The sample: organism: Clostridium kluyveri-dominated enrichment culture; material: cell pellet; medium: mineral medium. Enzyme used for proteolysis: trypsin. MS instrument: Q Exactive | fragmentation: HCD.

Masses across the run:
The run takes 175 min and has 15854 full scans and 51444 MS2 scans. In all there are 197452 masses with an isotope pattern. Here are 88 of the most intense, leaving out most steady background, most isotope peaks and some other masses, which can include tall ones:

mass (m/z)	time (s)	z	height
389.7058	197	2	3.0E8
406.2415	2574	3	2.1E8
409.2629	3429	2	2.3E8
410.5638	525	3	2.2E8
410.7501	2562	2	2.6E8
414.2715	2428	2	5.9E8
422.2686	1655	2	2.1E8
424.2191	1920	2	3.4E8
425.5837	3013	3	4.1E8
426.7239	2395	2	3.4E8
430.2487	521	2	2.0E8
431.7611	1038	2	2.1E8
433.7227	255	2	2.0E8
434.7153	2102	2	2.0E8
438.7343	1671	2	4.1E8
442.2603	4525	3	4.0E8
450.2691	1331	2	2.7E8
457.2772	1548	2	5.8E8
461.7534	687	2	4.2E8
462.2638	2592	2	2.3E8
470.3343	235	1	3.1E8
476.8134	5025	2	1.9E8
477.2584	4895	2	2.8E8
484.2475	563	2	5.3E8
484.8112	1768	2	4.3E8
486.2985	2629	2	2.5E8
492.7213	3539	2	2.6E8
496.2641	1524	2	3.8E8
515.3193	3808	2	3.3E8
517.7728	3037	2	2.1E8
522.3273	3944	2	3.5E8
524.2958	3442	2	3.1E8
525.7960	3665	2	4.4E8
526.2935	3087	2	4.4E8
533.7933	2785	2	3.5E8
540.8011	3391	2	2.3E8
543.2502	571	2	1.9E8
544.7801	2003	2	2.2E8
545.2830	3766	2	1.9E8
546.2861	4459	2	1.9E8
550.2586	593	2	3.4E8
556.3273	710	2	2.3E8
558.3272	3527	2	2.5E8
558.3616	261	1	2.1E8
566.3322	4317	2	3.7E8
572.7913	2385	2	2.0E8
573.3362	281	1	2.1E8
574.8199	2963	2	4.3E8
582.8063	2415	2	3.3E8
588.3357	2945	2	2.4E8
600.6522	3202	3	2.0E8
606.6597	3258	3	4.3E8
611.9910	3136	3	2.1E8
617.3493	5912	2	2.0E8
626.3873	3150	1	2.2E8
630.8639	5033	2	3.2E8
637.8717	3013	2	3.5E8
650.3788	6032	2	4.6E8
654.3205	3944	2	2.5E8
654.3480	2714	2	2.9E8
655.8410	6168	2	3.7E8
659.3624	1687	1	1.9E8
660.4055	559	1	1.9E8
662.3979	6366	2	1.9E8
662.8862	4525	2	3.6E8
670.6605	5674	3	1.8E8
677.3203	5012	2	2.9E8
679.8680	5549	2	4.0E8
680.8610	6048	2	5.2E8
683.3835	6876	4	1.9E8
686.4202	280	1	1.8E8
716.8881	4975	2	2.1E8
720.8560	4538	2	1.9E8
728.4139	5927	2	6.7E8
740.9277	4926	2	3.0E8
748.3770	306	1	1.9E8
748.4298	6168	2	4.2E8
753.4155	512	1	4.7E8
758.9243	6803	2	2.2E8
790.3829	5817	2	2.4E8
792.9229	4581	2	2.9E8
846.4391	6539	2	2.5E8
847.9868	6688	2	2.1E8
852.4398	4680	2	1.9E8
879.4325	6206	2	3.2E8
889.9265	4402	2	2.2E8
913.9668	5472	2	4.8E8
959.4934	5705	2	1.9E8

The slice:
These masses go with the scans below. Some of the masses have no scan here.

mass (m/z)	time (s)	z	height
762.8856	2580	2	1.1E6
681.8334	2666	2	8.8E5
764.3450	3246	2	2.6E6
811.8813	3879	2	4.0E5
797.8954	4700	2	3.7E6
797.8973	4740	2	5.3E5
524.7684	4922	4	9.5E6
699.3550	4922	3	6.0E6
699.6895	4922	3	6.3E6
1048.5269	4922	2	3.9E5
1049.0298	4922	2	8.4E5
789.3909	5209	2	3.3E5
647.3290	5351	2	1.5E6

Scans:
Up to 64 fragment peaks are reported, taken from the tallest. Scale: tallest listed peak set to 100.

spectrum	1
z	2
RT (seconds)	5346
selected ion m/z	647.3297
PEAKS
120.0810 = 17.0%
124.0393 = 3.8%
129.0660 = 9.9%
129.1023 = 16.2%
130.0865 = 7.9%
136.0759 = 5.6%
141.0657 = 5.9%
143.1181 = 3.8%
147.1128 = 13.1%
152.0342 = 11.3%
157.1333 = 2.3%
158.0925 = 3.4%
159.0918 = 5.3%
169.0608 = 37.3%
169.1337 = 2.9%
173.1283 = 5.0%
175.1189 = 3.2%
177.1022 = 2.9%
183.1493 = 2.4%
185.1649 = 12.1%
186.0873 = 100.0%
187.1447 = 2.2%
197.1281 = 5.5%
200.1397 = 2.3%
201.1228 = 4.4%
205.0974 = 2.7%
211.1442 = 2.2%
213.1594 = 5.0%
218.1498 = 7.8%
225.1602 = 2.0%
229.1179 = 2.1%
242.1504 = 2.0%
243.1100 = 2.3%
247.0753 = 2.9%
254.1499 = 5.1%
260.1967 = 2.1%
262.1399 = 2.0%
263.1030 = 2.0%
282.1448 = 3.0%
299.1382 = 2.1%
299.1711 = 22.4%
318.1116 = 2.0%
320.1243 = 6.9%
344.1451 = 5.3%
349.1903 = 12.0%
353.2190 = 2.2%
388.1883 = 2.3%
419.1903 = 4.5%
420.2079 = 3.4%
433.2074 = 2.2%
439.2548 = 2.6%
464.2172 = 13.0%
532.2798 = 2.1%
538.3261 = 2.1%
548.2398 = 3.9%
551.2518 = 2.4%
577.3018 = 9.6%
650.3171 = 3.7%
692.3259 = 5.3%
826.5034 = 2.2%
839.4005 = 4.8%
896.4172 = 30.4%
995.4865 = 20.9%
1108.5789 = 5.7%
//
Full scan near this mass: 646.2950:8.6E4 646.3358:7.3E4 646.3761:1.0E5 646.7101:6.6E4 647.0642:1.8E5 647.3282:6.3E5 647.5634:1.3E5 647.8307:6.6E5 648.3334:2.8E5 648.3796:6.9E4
Peak annotations: 120.0810: imm F, 129.1023: y1-H2O, 130.0865: y1-NH3, 147.1128: y1, 158.0925: a2, 169.0608: b2-NH3, 177.1022: int(GF-CO), 185.1649: int(IV-CO), 186.0873: b2, 200.1397: y2-H2O, 201.1228: y2-NH3, 205.0974: int(GF), 213.1594: int(IV), 218.1498: y2, 229.1179: int(DI), 242.1504: int(QI), 247.0753: int(DM), 263.1030: int(FD), 282.1448: b3-NH3, 299.1711: b3, 318.1116: int(DMA), 320.1243: int(GFD), 344.1451: int(DID), 349.1903: y3, 419.1903: int(VGFD), 433.2074: int(GFDI), 464.2172: y4, 577.3018: y5, 692.3259: y6, 839.4005: y7, 896.4172: y8, 995.4865: y9, 1108.5789: y10
Putative peptide: GQIVGFDIDMAK - 0.99

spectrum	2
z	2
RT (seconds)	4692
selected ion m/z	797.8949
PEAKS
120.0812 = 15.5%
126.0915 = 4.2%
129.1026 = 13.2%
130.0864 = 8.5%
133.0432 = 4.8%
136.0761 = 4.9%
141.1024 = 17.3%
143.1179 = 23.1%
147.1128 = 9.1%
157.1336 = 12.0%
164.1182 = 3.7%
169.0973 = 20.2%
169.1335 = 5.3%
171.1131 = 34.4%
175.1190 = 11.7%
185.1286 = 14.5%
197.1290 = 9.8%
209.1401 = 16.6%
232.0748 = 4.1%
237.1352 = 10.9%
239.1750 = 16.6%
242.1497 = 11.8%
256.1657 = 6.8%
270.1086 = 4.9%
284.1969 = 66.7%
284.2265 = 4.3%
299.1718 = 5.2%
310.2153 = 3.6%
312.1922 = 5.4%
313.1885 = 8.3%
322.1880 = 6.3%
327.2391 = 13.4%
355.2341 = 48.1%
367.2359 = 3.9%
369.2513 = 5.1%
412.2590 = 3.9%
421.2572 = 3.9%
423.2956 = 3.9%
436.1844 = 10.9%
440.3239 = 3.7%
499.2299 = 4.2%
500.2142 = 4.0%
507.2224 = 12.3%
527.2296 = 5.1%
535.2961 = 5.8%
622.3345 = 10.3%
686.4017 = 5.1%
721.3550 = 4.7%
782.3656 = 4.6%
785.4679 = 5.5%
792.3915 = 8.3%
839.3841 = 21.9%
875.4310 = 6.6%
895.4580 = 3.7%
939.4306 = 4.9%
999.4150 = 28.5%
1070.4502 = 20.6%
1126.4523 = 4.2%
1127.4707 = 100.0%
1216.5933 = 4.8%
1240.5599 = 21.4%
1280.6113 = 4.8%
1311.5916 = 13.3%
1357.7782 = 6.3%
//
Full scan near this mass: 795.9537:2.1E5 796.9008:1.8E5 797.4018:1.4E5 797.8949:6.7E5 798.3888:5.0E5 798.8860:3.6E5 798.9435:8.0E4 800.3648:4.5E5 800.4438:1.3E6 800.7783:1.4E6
Peak annotations: 120.0812: imm F, 133.0432: imm C(cam), 143.1179: a2, 157.1336: int(IA-CO), 171.1131: b2, 175.1190: y1, 185.1286: int(IA), 232.0748: int(AC[Carbamidomethyl]), 242.1497: int(AIG), 284.1969: b3, 313.1885: int(AIGA), 322.1880: y2, 327.2391: a4, 355.2341: b4, 421.2572: y3, 500.2142: y9 2+, 535.2961: y5, 622.3345: y6, 782.3656: y7, 839.3841: y8, 999.4150: y9, 1070.4502: y10, 1127.4707: y11, 1240.5599: y12, 1311.5916: y13
Putative peptide: AVIAIGAC[Carbamidomethyl]GC[Carbamidomethyl]SGGVFR - 0.99

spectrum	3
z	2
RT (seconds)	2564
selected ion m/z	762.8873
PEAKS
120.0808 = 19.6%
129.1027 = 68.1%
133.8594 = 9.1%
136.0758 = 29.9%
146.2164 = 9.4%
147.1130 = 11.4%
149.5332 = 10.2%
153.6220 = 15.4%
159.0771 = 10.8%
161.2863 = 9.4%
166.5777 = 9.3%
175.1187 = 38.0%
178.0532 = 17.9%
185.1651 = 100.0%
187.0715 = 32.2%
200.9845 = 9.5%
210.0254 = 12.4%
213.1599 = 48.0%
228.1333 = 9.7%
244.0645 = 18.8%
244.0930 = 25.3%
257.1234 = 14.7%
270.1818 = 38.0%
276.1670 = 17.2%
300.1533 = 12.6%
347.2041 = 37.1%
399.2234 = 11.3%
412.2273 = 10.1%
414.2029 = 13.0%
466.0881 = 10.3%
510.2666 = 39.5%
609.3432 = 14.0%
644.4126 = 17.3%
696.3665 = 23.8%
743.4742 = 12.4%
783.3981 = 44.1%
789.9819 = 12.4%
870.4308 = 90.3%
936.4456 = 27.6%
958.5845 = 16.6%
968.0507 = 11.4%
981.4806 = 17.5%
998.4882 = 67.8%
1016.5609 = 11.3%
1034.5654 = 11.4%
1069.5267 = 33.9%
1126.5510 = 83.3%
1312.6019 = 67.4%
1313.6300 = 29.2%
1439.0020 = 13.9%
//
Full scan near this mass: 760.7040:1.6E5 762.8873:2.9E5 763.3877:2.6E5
Peak annotations: 136.0758: imm Y, 159.0771: int(GE-CO), 175.1187: y1, 185.1651: a2, 187.0715: int(GE), 213.1599: b2, 244.0930: int(GEG), 257.1234: int(GAQ), 270.1818: b3, 276.1670: y2, 300.1533: int(LGE), 347.2041: y3, 399.2234: b4, 510.2666: y4, 696.3665: y6, 783.3981: y7, 870.4308: y8, 998.4882: y9, 1069.5267: y10, 1126.5510: y11, 1312.6019: y13
Putative peptide: VLGEGAQSSSVYATR - 0.99

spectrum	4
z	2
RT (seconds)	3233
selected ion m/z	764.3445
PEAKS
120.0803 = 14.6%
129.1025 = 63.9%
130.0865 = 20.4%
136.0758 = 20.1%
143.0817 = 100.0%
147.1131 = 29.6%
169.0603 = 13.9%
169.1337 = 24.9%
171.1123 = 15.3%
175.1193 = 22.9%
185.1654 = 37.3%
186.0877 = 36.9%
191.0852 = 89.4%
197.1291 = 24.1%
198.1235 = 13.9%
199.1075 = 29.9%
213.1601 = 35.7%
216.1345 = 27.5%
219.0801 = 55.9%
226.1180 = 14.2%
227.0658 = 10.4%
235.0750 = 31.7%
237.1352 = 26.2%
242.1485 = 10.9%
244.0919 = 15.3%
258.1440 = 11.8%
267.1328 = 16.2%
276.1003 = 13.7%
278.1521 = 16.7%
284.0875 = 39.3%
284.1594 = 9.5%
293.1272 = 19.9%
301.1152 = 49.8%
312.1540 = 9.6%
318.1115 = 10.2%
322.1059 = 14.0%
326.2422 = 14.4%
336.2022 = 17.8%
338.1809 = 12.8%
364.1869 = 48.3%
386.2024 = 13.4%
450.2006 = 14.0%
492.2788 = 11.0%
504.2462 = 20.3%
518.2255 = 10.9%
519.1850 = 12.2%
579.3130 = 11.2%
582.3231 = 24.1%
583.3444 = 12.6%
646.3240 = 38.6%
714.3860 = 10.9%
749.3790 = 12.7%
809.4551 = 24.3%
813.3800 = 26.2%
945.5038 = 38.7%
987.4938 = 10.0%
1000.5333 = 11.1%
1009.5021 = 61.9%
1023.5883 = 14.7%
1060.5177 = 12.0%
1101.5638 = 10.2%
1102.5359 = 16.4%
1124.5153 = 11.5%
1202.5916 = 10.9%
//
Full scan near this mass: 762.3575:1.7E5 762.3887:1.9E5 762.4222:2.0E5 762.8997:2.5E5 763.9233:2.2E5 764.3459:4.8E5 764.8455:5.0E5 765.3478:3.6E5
Peak annotations: 120.0803: imm F, 191.0852: a2, 219.0801: b2, 267.1328: y2, 276.1003: b3, 284.1594: int(PVS), 301.1152: int(GQD), 312.1540: int(DPV), 322.1059: int(SM[Oxidation]S), 364.1869: y3, 450.2006: int(SM[Oxidation]SK), 492.2788: y4, 518.2255: int(PVSM[Oxidation]S), 519.1850: b5, 579.3130: y5, 646.3240: int(PVSM[Oxidation]SK), 749.3790: y7-CH4SO, 813.3800: y7, 945.5038: y9-CH4SO, 1009.5021: y9, 1124.5153: y10
Putative peptide: SMGQDPVSM[Oxidation]SKPTF - 0.99

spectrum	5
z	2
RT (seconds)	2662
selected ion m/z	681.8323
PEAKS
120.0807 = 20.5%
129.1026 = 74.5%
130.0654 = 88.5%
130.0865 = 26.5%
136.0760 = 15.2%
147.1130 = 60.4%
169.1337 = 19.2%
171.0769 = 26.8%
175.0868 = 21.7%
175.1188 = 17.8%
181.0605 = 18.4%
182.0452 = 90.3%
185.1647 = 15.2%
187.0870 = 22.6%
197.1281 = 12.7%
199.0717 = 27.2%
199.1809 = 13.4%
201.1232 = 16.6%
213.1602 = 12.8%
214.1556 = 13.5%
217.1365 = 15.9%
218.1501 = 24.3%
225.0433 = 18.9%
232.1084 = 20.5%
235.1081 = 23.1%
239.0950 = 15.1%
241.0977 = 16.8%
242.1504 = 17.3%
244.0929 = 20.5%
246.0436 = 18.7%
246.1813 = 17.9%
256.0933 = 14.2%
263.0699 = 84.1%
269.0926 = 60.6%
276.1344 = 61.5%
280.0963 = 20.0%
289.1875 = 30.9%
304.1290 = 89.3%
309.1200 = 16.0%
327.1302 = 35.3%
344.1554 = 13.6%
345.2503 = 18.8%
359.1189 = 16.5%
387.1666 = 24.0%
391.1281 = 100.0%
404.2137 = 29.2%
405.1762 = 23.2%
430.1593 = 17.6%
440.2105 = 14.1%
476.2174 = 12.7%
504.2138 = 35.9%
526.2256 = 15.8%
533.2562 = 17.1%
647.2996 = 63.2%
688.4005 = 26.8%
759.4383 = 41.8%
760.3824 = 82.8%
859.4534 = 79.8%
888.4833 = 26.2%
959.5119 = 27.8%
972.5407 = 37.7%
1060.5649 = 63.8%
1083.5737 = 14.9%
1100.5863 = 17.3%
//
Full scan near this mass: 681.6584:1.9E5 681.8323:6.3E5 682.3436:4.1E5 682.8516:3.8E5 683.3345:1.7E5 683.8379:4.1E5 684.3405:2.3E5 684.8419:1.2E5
Peak annotations: 129.1026: y1-H2O, 130.0865: y1-NH3, 147.1130: y1, 199.0717: b2-CH4SO, 201.1232: y2-NH3, 218.1501: y2, 263.0699: b2, 289.1875: y3, 327.1302: b3-CH4SO, 359.1189: int(NED), 391.1281: b3, 404.2137: y4, 430.1593: int(NEDA), 476.2174: a4, 504.2138: b4, 533.2562: y5, 647.2996: y6, 760.3824: y7, 859.4534: y8, 972.5407: y9, 1083.5737: y10-NH3, 1100.5863: y10
Putative peptide: DM[Oxidation]QLVINEDAAK - 0.99

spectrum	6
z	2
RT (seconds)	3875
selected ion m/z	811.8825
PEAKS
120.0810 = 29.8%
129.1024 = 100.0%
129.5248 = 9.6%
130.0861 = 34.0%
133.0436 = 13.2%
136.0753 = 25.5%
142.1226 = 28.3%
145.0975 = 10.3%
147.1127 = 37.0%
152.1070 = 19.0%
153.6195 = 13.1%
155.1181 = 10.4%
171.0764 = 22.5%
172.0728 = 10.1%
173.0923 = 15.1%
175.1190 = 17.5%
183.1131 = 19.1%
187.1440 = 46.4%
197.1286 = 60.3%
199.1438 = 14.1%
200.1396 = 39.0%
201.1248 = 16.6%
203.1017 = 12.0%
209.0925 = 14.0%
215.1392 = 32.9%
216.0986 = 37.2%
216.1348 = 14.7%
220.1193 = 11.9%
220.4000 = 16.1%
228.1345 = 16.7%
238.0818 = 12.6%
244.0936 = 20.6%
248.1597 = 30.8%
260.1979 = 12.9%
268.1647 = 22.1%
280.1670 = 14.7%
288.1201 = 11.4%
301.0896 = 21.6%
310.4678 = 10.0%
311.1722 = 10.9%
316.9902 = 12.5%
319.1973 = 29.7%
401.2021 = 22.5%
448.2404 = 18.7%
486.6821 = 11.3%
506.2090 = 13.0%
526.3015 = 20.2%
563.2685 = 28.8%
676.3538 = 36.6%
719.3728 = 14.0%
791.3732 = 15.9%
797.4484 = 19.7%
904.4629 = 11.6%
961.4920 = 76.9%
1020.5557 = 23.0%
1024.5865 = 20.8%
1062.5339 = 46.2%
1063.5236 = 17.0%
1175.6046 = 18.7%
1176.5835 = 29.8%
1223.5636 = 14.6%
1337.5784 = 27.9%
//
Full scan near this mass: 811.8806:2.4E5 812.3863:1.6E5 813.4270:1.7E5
Peak annotations: 129.1024: y1-H2O, 130.0861: y1-NH3, 133.0436: imm C(cam), 145.0975: int(TA-CO), 147.1127: y1, 173.0923: int(TA), 187.1440: a2, 197.1286: b2-H2O, 215.1392: b2, 248.1597: y2, 268.1647: b3-H2O, 288.1201: int(TAD), 319.1973: y3, 401.2021: b4, 448.2404: y4, 563.2685: y5, 676.3538: y6, 791.3732: y7, 904.4629: y8, 961.4920: y9, 1062.5339: y10, 1337.5784: y12
Putative peptide: LTADC[Carbamidomethyl]TGLDIDEATK - 0.99

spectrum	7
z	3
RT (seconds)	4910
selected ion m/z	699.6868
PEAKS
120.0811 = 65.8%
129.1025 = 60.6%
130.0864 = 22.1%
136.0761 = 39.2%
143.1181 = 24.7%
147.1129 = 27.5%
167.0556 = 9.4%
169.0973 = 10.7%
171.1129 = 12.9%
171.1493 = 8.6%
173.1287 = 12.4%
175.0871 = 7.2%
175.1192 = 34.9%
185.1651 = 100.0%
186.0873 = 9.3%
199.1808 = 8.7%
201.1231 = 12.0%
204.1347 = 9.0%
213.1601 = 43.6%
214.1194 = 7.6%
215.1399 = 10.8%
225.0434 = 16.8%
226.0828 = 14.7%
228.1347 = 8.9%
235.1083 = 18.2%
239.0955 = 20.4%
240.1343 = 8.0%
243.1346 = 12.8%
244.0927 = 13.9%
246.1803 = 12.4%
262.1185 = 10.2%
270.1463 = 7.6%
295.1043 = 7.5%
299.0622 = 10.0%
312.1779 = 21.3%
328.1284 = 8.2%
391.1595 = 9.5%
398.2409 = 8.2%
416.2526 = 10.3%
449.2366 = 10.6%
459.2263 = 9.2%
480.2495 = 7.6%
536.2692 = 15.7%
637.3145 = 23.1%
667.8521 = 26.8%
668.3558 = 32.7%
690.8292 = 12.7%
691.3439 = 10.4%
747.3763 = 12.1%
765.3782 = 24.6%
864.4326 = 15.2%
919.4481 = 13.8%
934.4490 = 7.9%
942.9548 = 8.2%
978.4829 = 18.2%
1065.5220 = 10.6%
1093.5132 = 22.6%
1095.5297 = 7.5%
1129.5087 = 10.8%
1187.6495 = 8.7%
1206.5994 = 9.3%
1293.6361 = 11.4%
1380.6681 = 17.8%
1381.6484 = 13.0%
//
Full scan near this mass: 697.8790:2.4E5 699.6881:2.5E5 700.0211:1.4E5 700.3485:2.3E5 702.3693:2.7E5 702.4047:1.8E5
Peak annotations: 120.0811: imm F, 173.1287: int(IS-CO), 175.1192: y1, 185.1651: a2, 201.1231: int(IS), 213.1601: b2, 214.1194: int(NV), 215.1399: int(LE-CO), 228.1347: int(VQ), 243.1346: int(LE), 312.1779: y2, 449.2366: y3, 536.2692: y4, 637.3145: y5, 690.8292: y12 2+, 747.3763: y13 2+, 765.3782: y6, 864.4326: y7, 942.9548: y16 2+, 978.4829: y8, 1093.5132: y9, 1206.5994: y10, 1293.6361: y11, 1380.6681: y12
Putative peptide: VLEN[Deamidated]FISSLDNVQTSHHR - 0.45; else VLENFISSLDNVQTSHHR selected as M+1 - 0.45
Deamidation and a 13C precursor both add about 1 Da.

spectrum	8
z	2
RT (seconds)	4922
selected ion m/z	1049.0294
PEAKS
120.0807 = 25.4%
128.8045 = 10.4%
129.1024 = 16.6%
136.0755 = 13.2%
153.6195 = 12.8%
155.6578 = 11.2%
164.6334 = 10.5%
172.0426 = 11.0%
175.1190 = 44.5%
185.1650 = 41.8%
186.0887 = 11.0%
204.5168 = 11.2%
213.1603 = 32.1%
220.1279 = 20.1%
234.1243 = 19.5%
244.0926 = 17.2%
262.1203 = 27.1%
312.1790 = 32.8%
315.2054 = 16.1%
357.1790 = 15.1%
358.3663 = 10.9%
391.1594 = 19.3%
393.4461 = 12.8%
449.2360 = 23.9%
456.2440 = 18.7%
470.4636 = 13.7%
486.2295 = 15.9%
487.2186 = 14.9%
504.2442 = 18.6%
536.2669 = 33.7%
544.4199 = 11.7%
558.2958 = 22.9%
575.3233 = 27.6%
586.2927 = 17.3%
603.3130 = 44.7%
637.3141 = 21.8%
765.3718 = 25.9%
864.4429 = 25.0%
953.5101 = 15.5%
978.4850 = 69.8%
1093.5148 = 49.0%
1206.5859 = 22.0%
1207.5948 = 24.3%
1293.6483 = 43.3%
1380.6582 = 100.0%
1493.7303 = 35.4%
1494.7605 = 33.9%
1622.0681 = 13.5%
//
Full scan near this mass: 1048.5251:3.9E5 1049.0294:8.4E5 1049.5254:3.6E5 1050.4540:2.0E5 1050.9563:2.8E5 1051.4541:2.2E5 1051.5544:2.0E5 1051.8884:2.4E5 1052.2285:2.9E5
Peak annotations: 120.0807: imm F, 175.1190: y1, 185.1650: a2, 213.1603: b2, 234.1243: int(NF-CO), 244.0926: int(EN), 262.1203: int(NF), 312.1790: y2, 357.1790: int(LEN), 391.1594: int(ENF), 449.2360: y3, 456.2440: b4, 504.2442: int(LENF), 536.2669: y4, 586.2927: b5-NH3, 603.3130: b5, 637.3141: y5, 765.3718: y6, 864.4429: y7, 978.4850: y8, 1093.5148: y9, 1206.5859: y10, 1207.5948: y10 iso1, 1380.6582: y12, 1493.7303: y13
Putative peptide: VLENFISSLDNVQTSHHR selected as M+1 - 0.99

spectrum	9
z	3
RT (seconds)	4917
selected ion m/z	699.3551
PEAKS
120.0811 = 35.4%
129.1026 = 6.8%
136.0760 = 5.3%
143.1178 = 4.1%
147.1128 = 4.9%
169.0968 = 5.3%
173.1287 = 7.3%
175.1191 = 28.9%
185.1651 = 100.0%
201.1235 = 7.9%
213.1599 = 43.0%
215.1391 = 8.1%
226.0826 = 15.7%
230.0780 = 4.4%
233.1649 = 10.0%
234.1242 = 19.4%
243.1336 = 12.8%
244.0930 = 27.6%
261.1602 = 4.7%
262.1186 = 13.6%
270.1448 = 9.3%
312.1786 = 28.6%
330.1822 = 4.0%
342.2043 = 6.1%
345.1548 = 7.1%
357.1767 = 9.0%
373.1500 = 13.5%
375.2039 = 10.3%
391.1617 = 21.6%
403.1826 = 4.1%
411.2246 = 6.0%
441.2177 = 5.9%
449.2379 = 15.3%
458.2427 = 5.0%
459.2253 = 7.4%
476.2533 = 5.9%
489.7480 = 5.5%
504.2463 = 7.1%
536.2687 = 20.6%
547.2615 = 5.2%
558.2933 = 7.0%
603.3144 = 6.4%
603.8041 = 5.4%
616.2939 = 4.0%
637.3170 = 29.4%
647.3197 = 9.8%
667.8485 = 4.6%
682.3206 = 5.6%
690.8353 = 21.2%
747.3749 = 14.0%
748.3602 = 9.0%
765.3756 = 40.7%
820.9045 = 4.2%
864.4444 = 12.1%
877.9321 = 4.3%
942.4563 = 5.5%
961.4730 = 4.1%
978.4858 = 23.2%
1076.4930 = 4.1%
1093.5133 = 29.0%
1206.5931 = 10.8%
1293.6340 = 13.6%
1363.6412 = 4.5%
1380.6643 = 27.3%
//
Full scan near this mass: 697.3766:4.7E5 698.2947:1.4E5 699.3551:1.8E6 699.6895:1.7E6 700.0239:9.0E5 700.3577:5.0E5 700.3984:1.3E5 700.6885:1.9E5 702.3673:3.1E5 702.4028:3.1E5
Peak annotations: 120.0811: imm F, 173.1287: int(IS-CO), 175.1191: y1, 185.1651: a2, 201.1235: int(IS), 213.1599: b2, 215.1391: int(LE-CO), 226.0826: int(EN-H2O), 230.0780: int(DN), 233.1649: int(FI-CO), 234.1242: int(NF-CO), 243.1336: int(LE), 244.0930: int(EN), 261.1602: int(FI), 262.1186: int(NF), 312.1786: y2, 342.2043: b3, 357.1767: int(LEN), 373.1500: int(ENF-H2O), 375.2039: int(NFI), 391.1617: int(ENF), 403.1826: int(SSLD), 449.2379: y3, 489.7480: y8 2+, 504.2463: int(LENF), 536.2687: y4, 547.2615: y9 2+, 603.3144: b5, 603.8041: y10 2+, 637.3170: y5, 647.3197: y11 2+, 682.3206: y12-NH3 2+, 690.8353: y12 2+, 747.3749: y13 2+, 765.3756: y6, 820.9045: y14 2+, 864.4444: y7, 877.9321: y15 2+, 942.4563: y16 2+, 961.4730: b17 2+, 978.4858: y8, 1076.4930: y9-NH3, 1093.5133: y9, 1206.5931: y10, 1293.6340: y11, 1363.6412: y12-NH3, 1380.6643: y12
Putative peptide: VLENFISSLDNVQTSHHR - 0.99

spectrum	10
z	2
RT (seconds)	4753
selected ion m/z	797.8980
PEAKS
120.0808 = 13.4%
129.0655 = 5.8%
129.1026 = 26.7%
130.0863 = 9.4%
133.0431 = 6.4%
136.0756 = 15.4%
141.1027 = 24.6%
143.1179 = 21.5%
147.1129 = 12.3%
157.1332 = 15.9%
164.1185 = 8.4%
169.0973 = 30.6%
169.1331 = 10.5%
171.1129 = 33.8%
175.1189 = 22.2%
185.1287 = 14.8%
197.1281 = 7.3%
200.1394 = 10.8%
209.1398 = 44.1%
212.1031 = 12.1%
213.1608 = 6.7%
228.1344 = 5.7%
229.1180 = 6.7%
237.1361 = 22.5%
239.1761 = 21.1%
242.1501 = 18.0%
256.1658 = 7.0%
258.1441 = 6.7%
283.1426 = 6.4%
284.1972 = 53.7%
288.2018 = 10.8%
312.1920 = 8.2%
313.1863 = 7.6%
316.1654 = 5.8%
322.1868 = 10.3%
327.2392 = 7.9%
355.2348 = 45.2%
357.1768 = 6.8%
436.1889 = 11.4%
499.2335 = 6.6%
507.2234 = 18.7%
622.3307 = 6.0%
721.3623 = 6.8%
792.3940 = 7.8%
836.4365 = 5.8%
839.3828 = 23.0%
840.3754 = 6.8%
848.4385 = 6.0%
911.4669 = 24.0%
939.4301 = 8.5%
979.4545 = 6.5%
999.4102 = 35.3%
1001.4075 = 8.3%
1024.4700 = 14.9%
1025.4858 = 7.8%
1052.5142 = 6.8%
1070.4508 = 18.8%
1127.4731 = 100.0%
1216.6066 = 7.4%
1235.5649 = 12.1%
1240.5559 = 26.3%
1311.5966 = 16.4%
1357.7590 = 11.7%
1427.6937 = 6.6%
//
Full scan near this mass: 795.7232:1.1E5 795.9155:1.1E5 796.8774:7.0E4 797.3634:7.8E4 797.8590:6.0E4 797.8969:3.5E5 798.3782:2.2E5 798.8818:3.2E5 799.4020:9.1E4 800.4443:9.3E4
The same precursor as scan 2. The peaks in common include scan 2's y2, y6, y8, y9, y10, y11, y12 and y13.
Peak annotations: 120.0808: imm F, 129.0655: int(GA), 133.0431: imm C(cam), 143.1179: a2, 157.1332: int(IA-CO), 171.1129: b2, 175.1189: y1, 185.1287: int(IA), 213.1608: int(VI), 242.1501: int(AIG), 284.1972: b3, 313.1863: int(AIGA), 322.1868: y2, 327.2392: a4, 355.2348: b4, 622.3307: y6, 839.3828: y8, 999.4102: y9, 1070.4508: y10, 1127.4731: y11, 1240.5559: y12, 1311.5966: y13
Putative peptide: AVIAIGAC[Carbamidomethyl]GC[Carbamidomethyl]SGGVFR - 0.99

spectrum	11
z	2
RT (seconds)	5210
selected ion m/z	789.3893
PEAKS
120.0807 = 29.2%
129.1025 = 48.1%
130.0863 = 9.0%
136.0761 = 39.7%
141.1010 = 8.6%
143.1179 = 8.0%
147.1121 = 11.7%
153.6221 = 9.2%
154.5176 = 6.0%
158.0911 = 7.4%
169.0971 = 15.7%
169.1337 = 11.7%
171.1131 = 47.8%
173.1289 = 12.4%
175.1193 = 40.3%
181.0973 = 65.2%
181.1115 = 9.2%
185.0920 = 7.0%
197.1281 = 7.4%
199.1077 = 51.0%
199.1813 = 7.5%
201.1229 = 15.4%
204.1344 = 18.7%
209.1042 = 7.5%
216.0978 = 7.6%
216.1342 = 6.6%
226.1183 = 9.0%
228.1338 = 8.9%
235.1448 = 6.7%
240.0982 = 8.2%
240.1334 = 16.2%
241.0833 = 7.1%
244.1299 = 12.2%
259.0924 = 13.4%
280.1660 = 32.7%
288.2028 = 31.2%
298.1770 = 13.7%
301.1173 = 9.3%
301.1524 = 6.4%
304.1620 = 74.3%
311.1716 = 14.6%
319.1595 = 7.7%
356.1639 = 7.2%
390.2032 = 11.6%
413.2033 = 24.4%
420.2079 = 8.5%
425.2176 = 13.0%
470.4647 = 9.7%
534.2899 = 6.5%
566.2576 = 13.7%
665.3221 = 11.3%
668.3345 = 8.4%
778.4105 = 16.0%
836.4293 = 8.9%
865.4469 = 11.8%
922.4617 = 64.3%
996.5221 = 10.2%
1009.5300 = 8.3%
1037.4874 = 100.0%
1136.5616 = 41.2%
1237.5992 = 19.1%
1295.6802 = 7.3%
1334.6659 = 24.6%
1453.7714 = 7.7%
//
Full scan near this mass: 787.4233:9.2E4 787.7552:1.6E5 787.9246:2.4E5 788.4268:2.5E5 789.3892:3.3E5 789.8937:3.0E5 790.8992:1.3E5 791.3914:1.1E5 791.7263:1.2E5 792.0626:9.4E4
Peak annotations: nothing assigned
Putative peptide: not identified

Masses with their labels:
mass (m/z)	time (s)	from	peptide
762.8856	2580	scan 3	VLGEGAQSSSVYATR
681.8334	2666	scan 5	DM[Oxidation]QLVINEDAAK
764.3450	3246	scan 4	SMGQDPVSM[Oxidation]SKPTF
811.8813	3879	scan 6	LTADC[Carbamidomethyl]TGLDIDEATK
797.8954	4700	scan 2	AVIAIGAC[Carbamidomethyl]GC[Carbamidomethyl]SGGVFR
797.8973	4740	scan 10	AVIAIGAC[Carbamidomethyl]GC[Carbamidomethyl]SGGVFR
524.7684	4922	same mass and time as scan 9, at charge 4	VLENFISSLDNVQTSHHR
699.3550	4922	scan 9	VLENFISSLDNVQTSHHR
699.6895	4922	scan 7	VLEN[Deamidated]FISSLDNVQTSHHR (uncertain)
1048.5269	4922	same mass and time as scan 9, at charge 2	VLENFISSLDNVQTSHHR
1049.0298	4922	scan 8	VLENFISSLDNVQTSHHR selected as M+1
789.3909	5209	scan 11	unknown
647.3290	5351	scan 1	GQIVGFDIDMAK